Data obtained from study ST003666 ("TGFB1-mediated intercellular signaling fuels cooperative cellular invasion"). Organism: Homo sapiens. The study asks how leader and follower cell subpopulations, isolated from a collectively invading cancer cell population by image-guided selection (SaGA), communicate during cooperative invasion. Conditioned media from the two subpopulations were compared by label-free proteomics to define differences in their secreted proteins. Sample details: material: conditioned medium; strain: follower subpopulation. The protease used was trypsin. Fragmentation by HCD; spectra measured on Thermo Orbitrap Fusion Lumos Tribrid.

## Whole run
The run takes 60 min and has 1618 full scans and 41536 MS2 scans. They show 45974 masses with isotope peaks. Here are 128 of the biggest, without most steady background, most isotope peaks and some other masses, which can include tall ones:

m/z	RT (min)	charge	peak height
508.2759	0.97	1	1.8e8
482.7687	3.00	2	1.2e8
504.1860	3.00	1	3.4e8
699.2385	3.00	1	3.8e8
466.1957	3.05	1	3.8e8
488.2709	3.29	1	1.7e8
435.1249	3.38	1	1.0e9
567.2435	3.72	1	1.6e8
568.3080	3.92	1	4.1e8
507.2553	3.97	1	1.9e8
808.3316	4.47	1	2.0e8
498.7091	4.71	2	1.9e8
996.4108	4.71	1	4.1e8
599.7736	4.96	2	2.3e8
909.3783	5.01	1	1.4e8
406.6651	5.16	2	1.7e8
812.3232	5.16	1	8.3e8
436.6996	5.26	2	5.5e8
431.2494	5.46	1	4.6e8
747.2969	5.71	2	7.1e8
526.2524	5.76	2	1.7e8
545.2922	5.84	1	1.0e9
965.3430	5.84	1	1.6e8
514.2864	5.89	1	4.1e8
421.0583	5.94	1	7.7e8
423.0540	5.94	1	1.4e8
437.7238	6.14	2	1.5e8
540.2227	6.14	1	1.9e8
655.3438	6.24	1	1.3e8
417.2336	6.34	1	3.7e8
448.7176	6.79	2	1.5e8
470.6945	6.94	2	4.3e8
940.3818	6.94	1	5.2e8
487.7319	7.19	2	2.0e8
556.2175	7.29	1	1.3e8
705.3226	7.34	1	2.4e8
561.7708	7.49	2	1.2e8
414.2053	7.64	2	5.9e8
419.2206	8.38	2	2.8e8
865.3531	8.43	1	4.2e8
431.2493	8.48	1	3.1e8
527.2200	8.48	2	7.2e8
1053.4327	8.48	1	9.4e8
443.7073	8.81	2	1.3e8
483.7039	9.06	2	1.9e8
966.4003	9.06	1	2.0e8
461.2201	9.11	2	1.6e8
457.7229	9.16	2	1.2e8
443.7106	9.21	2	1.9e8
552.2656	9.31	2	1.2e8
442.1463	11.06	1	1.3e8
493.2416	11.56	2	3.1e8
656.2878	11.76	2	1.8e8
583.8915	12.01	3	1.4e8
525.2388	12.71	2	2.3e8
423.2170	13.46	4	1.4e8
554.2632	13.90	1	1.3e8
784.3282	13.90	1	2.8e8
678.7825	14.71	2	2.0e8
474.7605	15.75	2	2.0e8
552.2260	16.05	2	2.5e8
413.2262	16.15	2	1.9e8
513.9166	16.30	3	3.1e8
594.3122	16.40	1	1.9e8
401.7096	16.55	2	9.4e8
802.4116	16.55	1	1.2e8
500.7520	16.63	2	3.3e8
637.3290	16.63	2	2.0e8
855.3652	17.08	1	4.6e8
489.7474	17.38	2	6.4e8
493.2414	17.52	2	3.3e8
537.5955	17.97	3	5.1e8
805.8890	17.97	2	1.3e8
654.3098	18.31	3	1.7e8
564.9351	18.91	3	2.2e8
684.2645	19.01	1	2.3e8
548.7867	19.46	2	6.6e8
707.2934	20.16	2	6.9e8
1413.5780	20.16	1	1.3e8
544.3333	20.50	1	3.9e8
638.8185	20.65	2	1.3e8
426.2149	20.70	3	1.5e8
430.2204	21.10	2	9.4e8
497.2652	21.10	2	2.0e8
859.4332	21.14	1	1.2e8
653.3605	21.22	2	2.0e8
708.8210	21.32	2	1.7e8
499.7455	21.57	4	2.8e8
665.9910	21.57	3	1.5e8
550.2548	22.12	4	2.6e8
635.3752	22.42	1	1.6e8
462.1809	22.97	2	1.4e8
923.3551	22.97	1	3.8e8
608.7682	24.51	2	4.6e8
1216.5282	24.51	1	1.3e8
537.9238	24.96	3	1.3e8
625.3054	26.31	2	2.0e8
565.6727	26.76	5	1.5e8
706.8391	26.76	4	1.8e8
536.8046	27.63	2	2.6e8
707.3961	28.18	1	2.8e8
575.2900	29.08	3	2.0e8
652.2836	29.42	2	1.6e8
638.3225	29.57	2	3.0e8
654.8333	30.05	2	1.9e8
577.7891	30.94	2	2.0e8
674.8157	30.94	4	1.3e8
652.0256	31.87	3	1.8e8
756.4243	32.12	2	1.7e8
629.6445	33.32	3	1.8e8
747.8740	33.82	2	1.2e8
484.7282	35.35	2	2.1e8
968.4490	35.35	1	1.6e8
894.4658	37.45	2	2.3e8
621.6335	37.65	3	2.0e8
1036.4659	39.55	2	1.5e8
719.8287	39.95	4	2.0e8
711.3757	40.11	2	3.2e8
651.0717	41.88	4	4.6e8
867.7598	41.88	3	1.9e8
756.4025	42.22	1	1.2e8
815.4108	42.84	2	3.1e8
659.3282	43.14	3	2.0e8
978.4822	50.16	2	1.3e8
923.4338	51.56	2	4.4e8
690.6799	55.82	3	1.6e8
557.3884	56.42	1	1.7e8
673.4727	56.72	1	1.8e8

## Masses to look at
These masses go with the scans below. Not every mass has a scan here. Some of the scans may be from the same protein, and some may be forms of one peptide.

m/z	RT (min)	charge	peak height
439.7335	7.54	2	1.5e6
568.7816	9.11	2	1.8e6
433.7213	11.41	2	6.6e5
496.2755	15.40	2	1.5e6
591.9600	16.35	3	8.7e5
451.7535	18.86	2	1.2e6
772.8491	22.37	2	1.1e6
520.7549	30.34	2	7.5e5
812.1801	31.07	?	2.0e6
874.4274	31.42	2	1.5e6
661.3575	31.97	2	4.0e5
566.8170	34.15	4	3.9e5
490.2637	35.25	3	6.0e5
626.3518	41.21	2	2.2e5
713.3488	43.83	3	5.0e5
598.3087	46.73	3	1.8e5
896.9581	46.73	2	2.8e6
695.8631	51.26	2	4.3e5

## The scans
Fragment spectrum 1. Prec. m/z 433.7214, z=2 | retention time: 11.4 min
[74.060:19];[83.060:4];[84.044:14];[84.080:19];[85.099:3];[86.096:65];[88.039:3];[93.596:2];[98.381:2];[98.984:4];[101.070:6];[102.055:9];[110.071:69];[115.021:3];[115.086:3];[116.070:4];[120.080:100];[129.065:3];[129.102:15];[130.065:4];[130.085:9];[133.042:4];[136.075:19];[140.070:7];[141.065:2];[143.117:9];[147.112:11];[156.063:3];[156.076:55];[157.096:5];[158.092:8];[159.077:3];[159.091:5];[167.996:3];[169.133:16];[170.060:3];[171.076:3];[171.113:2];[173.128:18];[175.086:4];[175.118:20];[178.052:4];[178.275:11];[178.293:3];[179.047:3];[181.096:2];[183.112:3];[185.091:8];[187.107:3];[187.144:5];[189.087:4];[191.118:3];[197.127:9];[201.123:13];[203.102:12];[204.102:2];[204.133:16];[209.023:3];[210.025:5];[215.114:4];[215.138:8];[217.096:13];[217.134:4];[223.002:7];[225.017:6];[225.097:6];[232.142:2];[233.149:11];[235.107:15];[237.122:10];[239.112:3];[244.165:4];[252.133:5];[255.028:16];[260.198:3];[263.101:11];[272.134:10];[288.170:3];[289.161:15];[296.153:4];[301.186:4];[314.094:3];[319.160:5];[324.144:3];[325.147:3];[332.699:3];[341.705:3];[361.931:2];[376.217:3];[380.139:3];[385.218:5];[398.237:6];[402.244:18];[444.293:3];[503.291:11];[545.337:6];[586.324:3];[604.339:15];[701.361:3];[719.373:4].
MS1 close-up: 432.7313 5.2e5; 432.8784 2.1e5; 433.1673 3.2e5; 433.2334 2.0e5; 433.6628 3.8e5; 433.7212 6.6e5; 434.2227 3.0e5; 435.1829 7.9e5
Peak identities: 175.118: y_1 +R, 232.142: y_2 +G, 289.161: y_3 +G, 402.244: y_4 +L, 503.291: y_5 +T, 604.339: y_6 +T, 263.101: b_2 +FD, 158.092: y_1-NH3, 215.114: y_2-NH3, 272.134: y_3-NH3, 385.218: y_4-NH3, 586.324: y_6-H2O, 701.361: y_7-H2O, 235.107: a_2, 74.060: imm. T, 86.096: imm. L/I, 88.039: imm. D, 120.080: imm. F
Possible peptides:
1. FDTTLGGR, 0.99

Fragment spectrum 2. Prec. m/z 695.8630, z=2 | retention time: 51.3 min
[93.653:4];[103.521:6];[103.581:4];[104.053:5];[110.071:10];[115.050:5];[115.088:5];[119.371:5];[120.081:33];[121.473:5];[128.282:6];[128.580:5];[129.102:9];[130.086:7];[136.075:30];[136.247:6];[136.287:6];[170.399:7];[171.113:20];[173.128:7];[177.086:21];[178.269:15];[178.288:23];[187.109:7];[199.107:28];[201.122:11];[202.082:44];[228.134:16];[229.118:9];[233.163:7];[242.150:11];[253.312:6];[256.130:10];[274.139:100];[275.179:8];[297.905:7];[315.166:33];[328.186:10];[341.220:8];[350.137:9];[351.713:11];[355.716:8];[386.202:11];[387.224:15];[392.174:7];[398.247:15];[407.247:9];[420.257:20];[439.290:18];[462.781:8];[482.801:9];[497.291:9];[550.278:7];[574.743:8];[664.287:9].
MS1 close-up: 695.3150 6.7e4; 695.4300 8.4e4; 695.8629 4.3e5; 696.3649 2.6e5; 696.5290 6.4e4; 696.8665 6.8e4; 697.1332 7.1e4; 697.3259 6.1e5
Peak identities: 177.086: y_2 +TG, 274.139: y_3 +P, 387.224: y_4 +L, 202.082: b_2 +SN, 315.166: b_3 +L, 386.202: b_4 +A, 664.287: b_6 +YD, 256.130: y_3-H2O, 328.186: int DIV, 341.220: int IVQ, 350.137: int AYD, 136.075: imm. Y
Possible peptides:
1. SNLAYDIVQLPTG, 0.99

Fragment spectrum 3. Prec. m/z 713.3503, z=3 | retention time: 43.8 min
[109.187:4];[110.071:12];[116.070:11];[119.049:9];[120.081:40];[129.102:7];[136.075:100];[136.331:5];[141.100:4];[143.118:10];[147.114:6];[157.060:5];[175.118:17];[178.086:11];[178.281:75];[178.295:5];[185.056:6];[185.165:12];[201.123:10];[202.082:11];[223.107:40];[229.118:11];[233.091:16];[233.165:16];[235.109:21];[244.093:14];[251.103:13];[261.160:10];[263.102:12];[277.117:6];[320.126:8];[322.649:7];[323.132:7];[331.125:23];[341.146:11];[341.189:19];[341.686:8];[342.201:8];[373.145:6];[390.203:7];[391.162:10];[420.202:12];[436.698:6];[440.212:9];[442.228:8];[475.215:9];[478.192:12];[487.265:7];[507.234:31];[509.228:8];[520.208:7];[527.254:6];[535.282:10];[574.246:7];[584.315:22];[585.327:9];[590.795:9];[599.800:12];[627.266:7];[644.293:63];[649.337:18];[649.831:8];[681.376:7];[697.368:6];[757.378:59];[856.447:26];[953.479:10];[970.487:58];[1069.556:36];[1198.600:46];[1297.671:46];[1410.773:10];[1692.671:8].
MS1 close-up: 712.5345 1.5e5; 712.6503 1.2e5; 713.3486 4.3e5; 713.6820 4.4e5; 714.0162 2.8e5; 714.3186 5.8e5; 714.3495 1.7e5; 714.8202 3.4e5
Peak identities: 175.118: y_1 +R, 420.202: y_3 +MN, 507.234: y_4 +S, 644.293: y_5 +H, 322.649: y_5²⁺, 757.378: y_6 +L, 856.447: y_7 +V, 970.487: y_8 +N, 1069.556: y_9 +V, 535.282: y_9²⁺, 1198.600: y_10 +E, 599.800: y_10²⁺, 1297.671: y_11 +V, 649.337: y_11²⁺, 251.103: b_2 +YS, 627.266: y_5-NH3, 590.795: y_10-H2O²⁺, 697.368: y_12-NH3²⁺, 233.091: b_2-H2O, 320.126: b_3-H2O, 223.107: a_2, 201.123: int VE-CO, 202.082: int SN, 229.118: int VE, 233.165: int FI-CO, 244.093: int NE, 261.160: int FI, 277.117: int EF, 331.125: int SNE, 342.201: int IVE, 390.203: int EFI, 391.162: int NEF, 442.228: int VEVN, 478.192: int SNEF, 110.071: imm. H, 120.081: imm. F, 136.075: imm. Y
Possible peptides:
1. YSSNEFIVEVNVLHSMNR, 0.99

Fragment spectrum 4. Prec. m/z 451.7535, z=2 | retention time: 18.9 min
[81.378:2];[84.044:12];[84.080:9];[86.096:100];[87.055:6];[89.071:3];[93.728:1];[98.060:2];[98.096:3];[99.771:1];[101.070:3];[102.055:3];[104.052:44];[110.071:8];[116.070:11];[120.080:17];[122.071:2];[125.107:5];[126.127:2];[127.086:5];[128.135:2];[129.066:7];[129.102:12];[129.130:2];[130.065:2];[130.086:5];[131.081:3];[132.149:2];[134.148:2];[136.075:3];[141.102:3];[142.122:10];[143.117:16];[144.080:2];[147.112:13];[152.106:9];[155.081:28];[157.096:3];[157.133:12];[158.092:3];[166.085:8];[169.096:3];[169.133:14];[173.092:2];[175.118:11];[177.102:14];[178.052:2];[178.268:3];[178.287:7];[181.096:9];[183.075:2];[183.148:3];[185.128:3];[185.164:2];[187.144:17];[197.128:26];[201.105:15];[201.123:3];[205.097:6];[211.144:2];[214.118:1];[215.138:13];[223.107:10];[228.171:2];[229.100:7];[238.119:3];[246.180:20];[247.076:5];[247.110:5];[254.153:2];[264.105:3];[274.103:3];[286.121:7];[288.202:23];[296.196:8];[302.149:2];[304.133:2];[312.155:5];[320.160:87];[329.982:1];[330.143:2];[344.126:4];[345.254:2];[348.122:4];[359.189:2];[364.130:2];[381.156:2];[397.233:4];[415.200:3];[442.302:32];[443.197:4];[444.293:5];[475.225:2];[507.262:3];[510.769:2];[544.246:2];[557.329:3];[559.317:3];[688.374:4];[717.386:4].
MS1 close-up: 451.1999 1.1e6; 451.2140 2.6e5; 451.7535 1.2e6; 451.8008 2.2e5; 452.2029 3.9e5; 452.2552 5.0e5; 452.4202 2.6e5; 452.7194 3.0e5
Peak identities: 147.112: y_1 +K, 246.180: y_2 +V, 345.254: y_3 +V, 442.302: y_4 +P, 557.329: y_5 +D, 688.374: y_6 +M, 215.138: b_2 +LT, 129.102: y_1-H2O, 130.086: y_1-NH3, 228.171: y_2-H2O, 197.128: b_2-H2O, 443.197: b_4-H2O, 187.144: a_2, 296.196: int PVV, 312.155: int DPV, 344.126: int MDP, 348.122: int TMD, 84.080: imm. K-NH3, 86.096: imm. L/I, 104.052: imm. M
Possible peptides:
1. LTMDPVVK, 0.99

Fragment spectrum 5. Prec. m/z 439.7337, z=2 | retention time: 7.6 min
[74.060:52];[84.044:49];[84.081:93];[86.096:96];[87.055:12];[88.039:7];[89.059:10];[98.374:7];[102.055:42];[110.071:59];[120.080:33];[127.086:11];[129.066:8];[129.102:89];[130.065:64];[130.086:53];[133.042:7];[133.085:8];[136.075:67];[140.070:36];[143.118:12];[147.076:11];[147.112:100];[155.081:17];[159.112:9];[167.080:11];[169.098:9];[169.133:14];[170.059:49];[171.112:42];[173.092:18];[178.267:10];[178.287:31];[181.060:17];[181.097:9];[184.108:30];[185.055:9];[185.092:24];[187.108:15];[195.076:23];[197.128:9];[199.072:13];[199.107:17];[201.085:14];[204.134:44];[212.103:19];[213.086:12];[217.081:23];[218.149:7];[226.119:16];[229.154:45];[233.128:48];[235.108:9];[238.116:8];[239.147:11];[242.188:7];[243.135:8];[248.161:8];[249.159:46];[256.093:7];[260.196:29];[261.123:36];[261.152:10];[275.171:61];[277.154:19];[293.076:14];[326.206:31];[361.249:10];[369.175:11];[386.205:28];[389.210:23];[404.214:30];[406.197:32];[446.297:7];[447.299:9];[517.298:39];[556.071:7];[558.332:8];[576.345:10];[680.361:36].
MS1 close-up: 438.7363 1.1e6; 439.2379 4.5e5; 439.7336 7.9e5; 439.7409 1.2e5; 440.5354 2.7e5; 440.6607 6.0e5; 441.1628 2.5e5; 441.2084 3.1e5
Peak identities: 147.112: y_1 +K, 204.134: y_2 +G, 275.171: y_3 +A, 404.214: y_4 +E, 517.298: y_5 +I, 680.361: y_6 +Y, 389.210: y_7²⁺ +P, 199.107: b_2 +TP, 129.102: y_1-H2O, 130.086: y_1-NH3, 187.108: y_2-NH3, 386.205: y_4-H2O, 181.097: b_2-H2O, 74.060: a_1, 171.112: a_2, 406.197: int YIE, 84.044: imm. E-H2O, 84.081: imm. K-NH3, 86.096: imm. L/I, 102.055: imm. E, 136.075: imm. Y
Possible peptides:
1. TPYIEAGK, 0.99

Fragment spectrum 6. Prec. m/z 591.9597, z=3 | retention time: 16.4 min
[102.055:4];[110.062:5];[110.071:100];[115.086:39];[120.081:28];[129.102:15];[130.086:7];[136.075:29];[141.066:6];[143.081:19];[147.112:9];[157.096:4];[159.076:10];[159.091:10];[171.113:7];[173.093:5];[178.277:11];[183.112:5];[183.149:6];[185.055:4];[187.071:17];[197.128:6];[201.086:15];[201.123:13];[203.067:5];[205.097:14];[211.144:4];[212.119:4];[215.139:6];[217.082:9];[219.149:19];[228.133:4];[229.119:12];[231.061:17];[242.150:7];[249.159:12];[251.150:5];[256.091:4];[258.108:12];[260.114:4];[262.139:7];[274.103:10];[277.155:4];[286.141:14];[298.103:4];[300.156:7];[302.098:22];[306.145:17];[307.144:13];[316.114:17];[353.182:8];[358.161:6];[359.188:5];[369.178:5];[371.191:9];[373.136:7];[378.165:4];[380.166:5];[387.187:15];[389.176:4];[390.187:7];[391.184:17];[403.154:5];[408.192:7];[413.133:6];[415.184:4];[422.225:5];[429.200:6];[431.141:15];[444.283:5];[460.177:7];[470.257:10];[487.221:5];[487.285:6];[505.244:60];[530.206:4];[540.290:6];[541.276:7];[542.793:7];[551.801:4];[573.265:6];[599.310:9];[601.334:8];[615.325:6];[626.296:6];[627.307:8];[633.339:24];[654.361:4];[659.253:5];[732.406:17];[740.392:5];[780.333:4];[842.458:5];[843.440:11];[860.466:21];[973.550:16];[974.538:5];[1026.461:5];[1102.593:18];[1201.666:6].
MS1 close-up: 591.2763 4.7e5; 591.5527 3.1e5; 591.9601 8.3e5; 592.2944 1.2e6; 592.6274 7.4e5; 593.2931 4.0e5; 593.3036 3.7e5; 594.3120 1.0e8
Peak identities: 147.112: y_1 +K, 307.144: y_2 +C[+57.0215], 408.192: y_3 +T, 505.244: y_4 +P, 633.339: y_5 +K, 732.406: y_6 +V, 860.466: y_7 +Q, 973.550: y_8 +I, 1102.593: y_9 +E, 551.801: y_9²⁺, 1201.666: y_10 +V, 601.334: y_10²⁺, 143.081: b_2 +AA, 258.108: b_3 +D, 373.136: b_4 +D, 129.102: y_1-H2O, 130.086: y_1-NH3, 615.325: y_5-H2O, 842.458: y_7-H2O, 843.440: y_7-NH3, 422.225: y_7-NH3²⁺, 542.793: y_9-H2O²⁺, 115.086: a_2, 298.103: int DAE-H2O, 300.156: int AEV, 302.098: int ADD, 316.114: int DAE, 353.182: int EIQ-H2O, 358.161: int EVE, 371.191: int EIQ, 415.184: int DAEV, 429.200: int AEVE, 431.141: int DDAE, 102.055: imm. E
Possible peptides:
1. AADDAEVEIQVKPTC[+57.0215]K, 0.99

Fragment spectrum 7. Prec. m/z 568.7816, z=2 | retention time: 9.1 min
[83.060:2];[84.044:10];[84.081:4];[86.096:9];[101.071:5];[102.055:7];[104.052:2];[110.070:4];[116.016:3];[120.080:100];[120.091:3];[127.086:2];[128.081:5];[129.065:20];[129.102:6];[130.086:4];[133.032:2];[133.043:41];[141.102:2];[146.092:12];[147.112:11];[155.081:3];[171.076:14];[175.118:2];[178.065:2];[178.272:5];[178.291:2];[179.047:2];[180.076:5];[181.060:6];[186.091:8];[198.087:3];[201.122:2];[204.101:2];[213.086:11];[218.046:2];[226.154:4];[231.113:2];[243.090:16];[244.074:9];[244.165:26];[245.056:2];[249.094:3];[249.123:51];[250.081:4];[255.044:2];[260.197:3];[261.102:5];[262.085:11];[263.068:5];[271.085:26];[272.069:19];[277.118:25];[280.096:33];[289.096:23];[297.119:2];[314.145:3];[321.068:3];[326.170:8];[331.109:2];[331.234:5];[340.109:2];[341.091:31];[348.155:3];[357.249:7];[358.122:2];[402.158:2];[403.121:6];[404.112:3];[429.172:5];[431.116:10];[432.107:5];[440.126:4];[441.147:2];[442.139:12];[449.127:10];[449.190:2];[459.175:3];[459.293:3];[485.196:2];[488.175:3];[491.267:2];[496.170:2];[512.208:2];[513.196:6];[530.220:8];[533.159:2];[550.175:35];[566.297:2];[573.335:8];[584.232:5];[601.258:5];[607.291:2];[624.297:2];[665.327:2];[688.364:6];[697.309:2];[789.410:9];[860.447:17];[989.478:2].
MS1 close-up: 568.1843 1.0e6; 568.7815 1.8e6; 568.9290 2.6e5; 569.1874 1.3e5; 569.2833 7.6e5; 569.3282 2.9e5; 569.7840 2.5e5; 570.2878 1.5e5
Peak identities: 147.112: y_1 +K, 260.197: y_2 +I, 331.234: y_3 +A, 459.293: y_4 +Q, 573.335: y_5 +N, 688.364: y_6 +D, 789.410: y_7 +T, 860.447: y_8 +A, 277.118: b_2 +FE, 348.155: b_3 +A, 129.102: y_1-H2O, 130.086: y_1-NH3, 249.123: a_2, 314.145: int NQA, 429.172: int DNQA, 84.044: imm. E-H2O, 84.081: imm. K-NH3, 86.096: imm. L/I, 101.071: imm. Q, 102.055: imm. E, 120.080: imm. F
Possible peptides:
1. FEATDNQAIK, 0.99

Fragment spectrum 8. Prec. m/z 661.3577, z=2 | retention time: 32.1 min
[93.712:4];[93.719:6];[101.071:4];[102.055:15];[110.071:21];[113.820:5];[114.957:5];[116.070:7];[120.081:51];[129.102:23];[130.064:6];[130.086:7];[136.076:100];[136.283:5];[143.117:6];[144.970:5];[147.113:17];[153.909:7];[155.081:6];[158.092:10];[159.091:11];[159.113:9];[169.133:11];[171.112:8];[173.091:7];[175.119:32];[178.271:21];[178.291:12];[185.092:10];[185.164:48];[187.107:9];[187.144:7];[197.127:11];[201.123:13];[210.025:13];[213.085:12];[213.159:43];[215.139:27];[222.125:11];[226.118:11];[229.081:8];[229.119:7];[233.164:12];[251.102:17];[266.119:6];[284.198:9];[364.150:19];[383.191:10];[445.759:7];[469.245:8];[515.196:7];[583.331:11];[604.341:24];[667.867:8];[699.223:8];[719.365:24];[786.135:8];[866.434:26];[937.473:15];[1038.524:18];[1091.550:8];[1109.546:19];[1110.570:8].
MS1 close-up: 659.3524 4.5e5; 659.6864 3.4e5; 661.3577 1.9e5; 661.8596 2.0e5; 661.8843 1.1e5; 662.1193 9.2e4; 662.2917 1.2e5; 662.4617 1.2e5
Peak identities: 175.119: y_1 +R, 604.341: y_6, 719.365: y_7 +D, 866.434: y_8 +F, 937.473: y_9 +A, 469.245: y_9²⁺, 1038.524: y_10 +T, 1109.546: y_11 +A, 213.159: b_2 +VL, 284.198: b_3 +A, 158.092: y_1-NH3, 1091.550: y_11-H2O, 185.164: a_2, 364.150: int FDT, 120.081: imm. F
Possible peptides:
1. VLATAFDTTLGGR, 0.99

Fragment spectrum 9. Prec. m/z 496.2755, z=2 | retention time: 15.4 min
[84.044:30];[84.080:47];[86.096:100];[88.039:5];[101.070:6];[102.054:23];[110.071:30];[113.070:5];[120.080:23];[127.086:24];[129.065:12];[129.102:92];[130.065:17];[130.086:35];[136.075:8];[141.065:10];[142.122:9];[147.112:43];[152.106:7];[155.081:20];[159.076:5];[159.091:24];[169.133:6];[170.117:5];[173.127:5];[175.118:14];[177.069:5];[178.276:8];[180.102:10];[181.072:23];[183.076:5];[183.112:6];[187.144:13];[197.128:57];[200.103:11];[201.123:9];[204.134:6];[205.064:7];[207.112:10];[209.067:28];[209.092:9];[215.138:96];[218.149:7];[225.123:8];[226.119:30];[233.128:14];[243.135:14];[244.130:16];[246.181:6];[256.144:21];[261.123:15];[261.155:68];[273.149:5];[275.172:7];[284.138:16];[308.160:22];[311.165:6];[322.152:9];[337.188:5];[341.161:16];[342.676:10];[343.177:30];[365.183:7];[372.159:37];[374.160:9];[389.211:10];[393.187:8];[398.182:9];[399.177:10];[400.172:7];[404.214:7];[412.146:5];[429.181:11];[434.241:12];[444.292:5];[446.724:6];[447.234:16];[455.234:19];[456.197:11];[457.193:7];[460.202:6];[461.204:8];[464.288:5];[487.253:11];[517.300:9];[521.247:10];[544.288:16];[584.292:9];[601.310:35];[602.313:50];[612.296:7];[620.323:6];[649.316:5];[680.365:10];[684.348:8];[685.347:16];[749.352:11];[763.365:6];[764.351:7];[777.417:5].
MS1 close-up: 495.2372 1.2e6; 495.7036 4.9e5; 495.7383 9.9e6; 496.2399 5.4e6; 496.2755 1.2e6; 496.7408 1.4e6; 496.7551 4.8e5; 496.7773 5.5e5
Compared with scan 5, the neutral mass is about 113.08 Da heavier. Shared peaks include scan 5's y_1, y_2, y_3, y_4, y_5, y_6 and y_7²⁺.
Peak identities: 147.112: y_1 +K, 204.134: y_2 +G, 275.172: y_3 +A, 404.214: y_4 +E, 517.300: y_5 +I, 680.365: y_6 +Y, 777.417: y_7 +P, 389.211: y_7²⁺, 215.138: b_2 +LT, 129.102: y_1-H2O, 130.086: y_1-NH3, 197.128: b_2-H2O, 187.144: a_2, 84.044: imm. E-H2O, 84.080: imm. K-NH3, 86.096: imm. L/I, 102.054: imm. E, 136.075: imm. Y
Possible peptides:
1. LTPYIEAGK, 0.99

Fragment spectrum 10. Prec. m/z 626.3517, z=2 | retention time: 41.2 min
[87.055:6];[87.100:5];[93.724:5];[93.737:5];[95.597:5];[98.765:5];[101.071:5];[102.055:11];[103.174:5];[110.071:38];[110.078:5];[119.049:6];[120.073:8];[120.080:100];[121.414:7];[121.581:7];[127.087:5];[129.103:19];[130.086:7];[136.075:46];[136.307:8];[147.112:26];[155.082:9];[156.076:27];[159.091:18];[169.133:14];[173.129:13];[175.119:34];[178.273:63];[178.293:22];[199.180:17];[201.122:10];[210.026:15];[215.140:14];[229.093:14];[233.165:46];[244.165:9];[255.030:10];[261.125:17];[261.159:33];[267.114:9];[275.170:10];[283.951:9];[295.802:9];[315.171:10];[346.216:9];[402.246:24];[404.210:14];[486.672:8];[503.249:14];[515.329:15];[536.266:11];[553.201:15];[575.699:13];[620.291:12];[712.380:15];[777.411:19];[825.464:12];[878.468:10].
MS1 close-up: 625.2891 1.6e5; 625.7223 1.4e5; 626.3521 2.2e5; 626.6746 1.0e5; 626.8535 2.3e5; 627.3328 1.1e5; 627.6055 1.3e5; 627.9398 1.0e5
Against scan 9, the neutral mass is about 260.15 Da heavier. The peaks in common include that scan's y_1, y_3, y_4 and y_7.
Peak identities: 147.112: y_1 +K, 275.170: y_3 +AG, 404.210: y_4 +E, 777.411: y_7 +PYI, 261.159: b_2 +LF, 129.103: y_1-H2O, 130.086: y_1-NH3, 233.165: a_2, 503.249: int PYIE, 102.055: imm. E, 120.080: imm. F, 136.075: imm. Y
Possible peptides:
1. LFLTPYIEAGK, 0.90

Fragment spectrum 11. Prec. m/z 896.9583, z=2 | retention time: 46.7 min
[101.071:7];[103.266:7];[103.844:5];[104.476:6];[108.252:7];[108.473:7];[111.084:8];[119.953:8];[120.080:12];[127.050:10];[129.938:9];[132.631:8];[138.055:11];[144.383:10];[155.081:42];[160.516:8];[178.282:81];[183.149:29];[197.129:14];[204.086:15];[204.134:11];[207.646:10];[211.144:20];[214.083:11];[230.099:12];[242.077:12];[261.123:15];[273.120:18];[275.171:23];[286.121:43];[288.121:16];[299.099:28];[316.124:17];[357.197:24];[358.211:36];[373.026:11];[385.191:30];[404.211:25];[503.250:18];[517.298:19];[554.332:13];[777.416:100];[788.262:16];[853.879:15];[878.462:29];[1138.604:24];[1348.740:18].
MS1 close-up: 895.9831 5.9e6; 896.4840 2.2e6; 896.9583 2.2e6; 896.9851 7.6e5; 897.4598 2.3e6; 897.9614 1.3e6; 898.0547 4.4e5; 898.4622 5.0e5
Relative to scan 10, the neutral mass is about 541.21 Da heavier. The peaks in common include that scan's y_3, y_4 and y_7.
Peak identities: 204.134: y_2 +GK, 275.171: y_3 +A, 404.211: y_4 +E, 517.298: y_5 +I, 777.416: y_7 +PY, 878.462: y_8 +T, 1138.604: y_10 +FL, 1348.740: y_12 +PL, 242.077: b_3-H2O, 299.099: b_4-H2O, 273.120: int SGQ, 358.211: int PLF, 503.250: int PYIE, 101.071: imm. Q, 120.080: imm. F
Possible peptides:
1. GDSGQPLFLTPYIEAGK, 0.99

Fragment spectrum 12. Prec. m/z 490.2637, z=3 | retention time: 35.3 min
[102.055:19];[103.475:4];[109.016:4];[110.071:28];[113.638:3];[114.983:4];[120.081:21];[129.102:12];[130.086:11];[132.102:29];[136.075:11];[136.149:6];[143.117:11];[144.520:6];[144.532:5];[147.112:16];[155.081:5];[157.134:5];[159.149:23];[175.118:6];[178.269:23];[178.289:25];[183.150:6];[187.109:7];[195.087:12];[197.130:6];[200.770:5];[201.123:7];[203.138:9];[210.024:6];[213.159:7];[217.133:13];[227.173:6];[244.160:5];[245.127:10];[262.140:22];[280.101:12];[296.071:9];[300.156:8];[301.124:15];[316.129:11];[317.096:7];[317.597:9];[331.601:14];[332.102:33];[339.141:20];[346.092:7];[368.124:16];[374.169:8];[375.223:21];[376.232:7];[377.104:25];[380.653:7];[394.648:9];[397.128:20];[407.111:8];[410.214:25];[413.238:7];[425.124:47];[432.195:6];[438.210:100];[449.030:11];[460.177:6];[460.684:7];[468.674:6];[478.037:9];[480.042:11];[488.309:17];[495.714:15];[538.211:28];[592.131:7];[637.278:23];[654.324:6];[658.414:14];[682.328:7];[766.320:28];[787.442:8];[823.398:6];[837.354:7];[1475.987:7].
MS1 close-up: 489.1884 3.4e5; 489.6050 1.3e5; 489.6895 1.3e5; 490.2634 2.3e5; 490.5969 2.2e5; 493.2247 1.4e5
Peak identities: 147.112: y_1 +K, 262.140: y_2 +D, 375.223: y_3 +L, 488.309: y_4 +I, 658.414: y_6 +AV, 195.087: b_2 +HG, 339.141: b_4 +SG, 438.210: b_5 +V, 682.328: b_7 +PF, 129.102: y_1-H2O, 130.086: y_1-NH3, 410.214: a_5, 300.156: int EAV, 374.169: int PFE, 413.238: int EAVI, 102.055: imm. E, 110.071: imm. H, 120.081: imm. F
Possible peptides:
1. HGSGVPFEAVILDK, 0.99

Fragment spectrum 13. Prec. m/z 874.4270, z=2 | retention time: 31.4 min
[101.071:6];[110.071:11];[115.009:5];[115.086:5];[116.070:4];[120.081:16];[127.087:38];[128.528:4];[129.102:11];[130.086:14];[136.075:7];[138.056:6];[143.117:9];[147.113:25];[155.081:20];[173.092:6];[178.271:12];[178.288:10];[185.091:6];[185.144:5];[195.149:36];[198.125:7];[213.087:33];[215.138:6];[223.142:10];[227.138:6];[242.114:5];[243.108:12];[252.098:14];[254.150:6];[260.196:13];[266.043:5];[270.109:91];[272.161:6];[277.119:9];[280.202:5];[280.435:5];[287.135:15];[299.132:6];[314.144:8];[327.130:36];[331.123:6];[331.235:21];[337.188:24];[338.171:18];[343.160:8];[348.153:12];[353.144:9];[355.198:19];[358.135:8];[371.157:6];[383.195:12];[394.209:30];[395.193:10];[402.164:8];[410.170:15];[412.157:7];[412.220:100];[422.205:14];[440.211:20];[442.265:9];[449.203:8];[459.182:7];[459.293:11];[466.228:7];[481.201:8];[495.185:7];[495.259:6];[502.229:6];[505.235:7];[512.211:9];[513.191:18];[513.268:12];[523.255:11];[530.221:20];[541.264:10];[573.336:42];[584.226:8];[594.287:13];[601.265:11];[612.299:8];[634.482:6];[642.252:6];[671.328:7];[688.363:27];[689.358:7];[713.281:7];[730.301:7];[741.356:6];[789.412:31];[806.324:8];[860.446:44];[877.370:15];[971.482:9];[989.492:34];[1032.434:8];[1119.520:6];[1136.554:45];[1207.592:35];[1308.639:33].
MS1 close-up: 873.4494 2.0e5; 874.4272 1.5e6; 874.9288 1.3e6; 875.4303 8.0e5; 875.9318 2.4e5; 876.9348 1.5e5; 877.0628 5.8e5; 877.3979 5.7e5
Against scan 7, this peptide measures about 611.29 Da heavier. Recurring here: scan 7's y_1, y_2, y_3, y_4, y_5, y_6, y_7 and y_8.
Peak identities: 147.113: y_1 +K, 260.196: y_2 +I, 331.235: y_3 +A, 459.293: y_4 +Q, 573.336: y_5 +N, 688.363: y_6 +D, 789.412: y_7 +T, 860.446: y_8 +A, 989.492: y_9 +E, 1136.554: y_10 +F, 1207.592: y_11 +A, 1308.639: y_12 +T, 155.081: b_2 +GP, 270.109: b_3 +D, 327.130: b_4 +G, 440.211: b_5 +L, 541.264: b_6 +T, 612.299: b_7 +A, 129.102: y_1-H2O, 130.086: y_1-NH3, 442.265: y_4-NH3, 671.328: y_6-NH3, 971.482: y_9-H2O, 1119.520: y_10-NH3, 252.098: b_3-H2O, 422.205: b_5-H2O, 523.255: b_6-H2O, 594.287: b_7-H2O, 741.356: b_8-H2O, 127.087: a_2, 242.114: a_3, 412.220: a_5, 513.268: a_6, 173.092: int TA, 185.091: int PD-CO, 213.087: int PD, 215.138: int LT, 243.108: int NQ, 254.150: int GLT-H2O, 272.161: int GLT, 277.119: int FE, 314.144: int NQA, 331.123: int TDN, 348.153: int AFE, 358.135: int DNQ, 383.195: int PDGL, 402.164: int ATDN, 449.203: int TAFE, 459.182: int TDNQ, 101.071: imm. Q, 120.081: imm. F
Possible peptides:
1. GPDGLTAFEATDNQAIK, 0.99

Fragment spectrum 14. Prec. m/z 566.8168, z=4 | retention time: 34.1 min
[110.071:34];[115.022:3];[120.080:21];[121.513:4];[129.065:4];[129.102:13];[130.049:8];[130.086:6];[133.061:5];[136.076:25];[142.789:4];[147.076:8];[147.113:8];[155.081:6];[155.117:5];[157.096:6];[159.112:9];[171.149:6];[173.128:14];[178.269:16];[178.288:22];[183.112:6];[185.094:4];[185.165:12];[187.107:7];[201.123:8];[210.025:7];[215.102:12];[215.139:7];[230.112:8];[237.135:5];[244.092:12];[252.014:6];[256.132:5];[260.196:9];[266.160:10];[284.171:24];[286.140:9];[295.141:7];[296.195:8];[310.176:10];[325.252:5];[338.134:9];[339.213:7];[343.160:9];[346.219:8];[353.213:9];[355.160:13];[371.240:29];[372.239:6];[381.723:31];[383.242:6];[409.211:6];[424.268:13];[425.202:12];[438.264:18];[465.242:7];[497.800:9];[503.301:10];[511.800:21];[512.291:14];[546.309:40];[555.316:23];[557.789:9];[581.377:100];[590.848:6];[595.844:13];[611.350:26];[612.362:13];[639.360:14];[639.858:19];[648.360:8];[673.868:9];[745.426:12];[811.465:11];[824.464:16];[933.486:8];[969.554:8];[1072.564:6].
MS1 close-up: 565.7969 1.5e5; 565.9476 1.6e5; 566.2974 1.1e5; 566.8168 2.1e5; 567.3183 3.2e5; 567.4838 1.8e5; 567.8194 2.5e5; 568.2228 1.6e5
Peak identities: 147.113: y_1 +K, 284.171: y_2 +H, 383.242: y_3 +V, 512.291: y_4 +E, 611.350: y_5 +V, 811.465: y_7 +SL, 969.554: y_9 +SA, 353.213: b_6²⁺, 381.723: b_7²⁺ +G, 438.264: b_8²⁺ +I, 511.800: b_9²⁺ +F, 555.316: b_10²⁺ +S, 648.360: b_12²⁺ +VS, 129.102: y_1-H2O, 130.086: y_1-NH3, 266.160: y_2-H2O, 120.080: b_2-NH3²⁺, 546.309: b_10-H2O²⁺, 595.844: b_11-H2O²⁺, 639.360: b_12-H2O²⁺, 639.858: b_12-NH3²⁺, 110.071: imm. H
Possible peptides:
1. VRVNVHGIFSVSSASLVEVHK, 0.99

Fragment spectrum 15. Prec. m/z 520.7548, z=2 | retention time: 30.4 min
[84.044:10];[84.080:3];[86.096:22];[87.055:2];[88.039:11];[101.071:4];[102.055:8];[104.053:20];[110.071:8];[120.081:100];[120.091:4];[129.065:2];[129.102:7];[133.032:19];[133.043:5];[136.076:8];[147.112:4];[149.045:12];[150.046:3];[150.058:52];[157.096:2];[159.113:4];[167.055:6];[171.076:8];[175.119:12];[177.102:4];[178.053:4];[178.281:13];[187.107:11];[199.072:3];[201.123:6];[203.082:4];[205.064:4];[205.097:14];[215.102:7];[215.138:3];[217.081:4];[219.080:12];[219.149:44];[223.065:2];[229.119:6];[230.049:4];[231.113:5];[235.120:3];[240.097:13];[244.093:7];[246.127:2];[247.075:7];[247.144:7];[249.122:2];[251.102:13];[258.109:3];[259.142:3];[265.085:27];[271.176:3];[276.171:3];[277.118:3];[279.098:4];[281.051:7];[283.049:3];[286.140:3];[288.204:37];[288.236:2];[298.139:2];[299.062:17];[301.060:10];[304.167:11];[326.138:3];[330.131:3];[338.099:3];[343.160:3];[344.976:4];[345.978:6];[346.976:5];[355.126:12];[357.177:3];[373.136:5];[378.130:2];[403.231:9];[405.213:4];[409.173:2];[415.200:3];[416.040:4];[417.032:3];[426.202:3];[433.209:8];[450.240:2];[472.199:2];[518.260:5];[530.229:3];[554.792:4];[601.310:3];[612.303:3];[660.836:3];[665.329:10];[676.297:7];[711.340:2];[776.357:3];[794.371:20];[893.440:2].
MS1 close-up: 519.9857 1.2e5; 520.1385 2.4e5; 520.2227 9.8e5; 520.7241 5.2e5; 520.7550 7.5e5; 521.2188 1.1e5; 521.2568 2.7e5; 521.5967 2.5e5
Peak identities: 175.119: y_1 +R, 288.204: y_2 +L, 403.231: y_3 +D, 518.260: y_4 +D, 665.329: y_5 +F, 794.371: y_6 +E, 893.440: y_7 +V, 247.144: b_2 +FV, 271.176: y_2-NH3, 776.357: y_6-H2O, 219.149: a_2, 378.130: int FDD, 84.044: imm. E-H2O, 86.096: imm. L/I, 88.039: imm. D, 102.055: imm. E, 120.081: imm. F
Possible peptides:
1. FVEFDDLR, 0.99

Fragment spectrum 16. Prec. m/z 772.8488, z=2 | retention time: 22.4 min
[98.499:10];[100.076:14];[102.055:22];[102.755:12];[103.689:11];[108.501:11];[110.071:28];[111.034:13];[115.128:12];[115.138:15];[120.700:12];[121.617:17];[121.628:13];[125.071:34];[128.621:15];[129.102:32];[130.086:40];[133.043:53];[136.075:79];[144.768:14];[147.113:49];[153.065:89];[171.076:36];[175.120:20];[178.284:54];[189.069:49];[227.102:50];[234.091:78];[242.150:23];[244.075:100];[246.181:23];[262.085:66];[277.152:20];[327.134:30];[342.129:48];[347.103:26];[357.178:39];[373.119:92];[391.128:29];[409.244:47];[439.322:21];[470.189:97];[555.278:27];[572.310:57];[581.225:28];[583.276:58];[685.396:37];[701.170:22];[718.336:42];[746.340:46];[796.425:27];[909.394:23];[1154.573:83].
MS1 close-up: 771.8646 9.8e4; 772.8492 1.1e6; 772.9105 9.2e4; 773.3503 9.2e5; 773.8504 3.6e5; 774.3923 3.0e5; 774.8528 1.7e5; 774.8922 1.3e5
Peak identities: 147.113: y_1 +K, 246.181: y_2 +V, 409.244: y_3 +Y, 572.310: y_4 +Y, 685.396: y_5 +L, 1154.573: y_9, 262.085: b_2 +C[+57.0215]T, 391.128: b_3 +E, 129.102: y_1-H2O, 130.086: y_1-NH3, 555.278: y_4-NH3, 796.425: y_6-NH3, 244.075: b_2-H2O, 373.119: b_3-H2O, 133.043: a_1, 234.091: a_2, 227.102: int EP, 242.150: int QL, 277.152: int LY, 327.134: int YY, 342.129: int PED, 357.178: int DQL, 470.189: int PEDQ, 583.276: int PEDQL, 746.340: int PEDQLY, 102.055: imm. E, 136.075: imm. Y
Possible peptides:
1. C[+57.0215]TEPEDQLYYVK, 0.99

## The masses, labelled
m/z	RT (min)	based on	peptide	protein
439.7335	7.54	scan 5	TPYIEAGK	CPVL
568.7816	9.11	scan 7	FEATDNQAIK	MTPN
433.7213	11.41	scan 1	FDTTLGGR	HSPA4
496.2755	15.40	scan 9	LTPYIEAGK	CPVL
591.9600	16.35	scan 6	AADDAEVEIQVKPTC[+57.0215]K	CLSTN3
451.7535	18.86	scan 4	LTMDPVVK	HSPA4
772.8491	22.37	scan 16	C[+57.0215]TEPEDQLYYVK	CPVL
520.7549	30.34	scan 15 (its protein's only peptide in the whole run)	FVEFDDLR	SRSF4 (rests on one peptide)
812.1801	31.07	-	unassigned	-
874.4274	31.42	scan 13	GPDGLTAFEATDNQAIK	MTPN
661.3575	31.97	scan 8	VLATAFDTTLGGR	HSPA4
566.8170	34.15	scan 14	VRVNVHGIFSVSSASLVEVHK	HSPA4
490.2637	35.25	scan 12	HGSGVPFEAVILDK	CLSTN3
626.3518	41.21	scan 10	LFLTPYIEAGK	CPVL
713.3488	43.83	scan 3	YSSNEFIVEVNVLHSMNR	CLSTN3
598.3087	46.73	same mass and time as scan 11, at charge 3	GDSGQPLFLTPYIEAGK	CPVL
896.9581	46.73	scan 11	GDSGQPLFLTPYIEAGK	CPVL
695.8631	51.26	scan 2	SNLAYDIVQLPTG	HSPA4

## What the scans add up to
- Scans 1, 2, 4, 8 and 14: 5 peptides of Heat shock 70 kDa protein 4 (HSPA4, P34932). These scans cover residues 85-97, 222-234, 482-502 and 757-764 of its 840 residues.
- Scans 3, 6 and 12: 3 peptides of Calsyntenin-3 (CLSTN3, Q9BQT9). These scans cover residues 71-84, 228-243 and 789-806 of its 956 residues.
- Scans 5, 9, 10, 11 and 16: 5 peptides of Probable serine carboxypeptidase CPVL (CPVL, Q9H3G5). These scans cover residues 37-53 and 320-331 of its 476 residues.
- Scans 7 and 13: 2 peptides of Myotrophin (MTPN, P58546). These scans cover residues 98-114 of its 118 residues.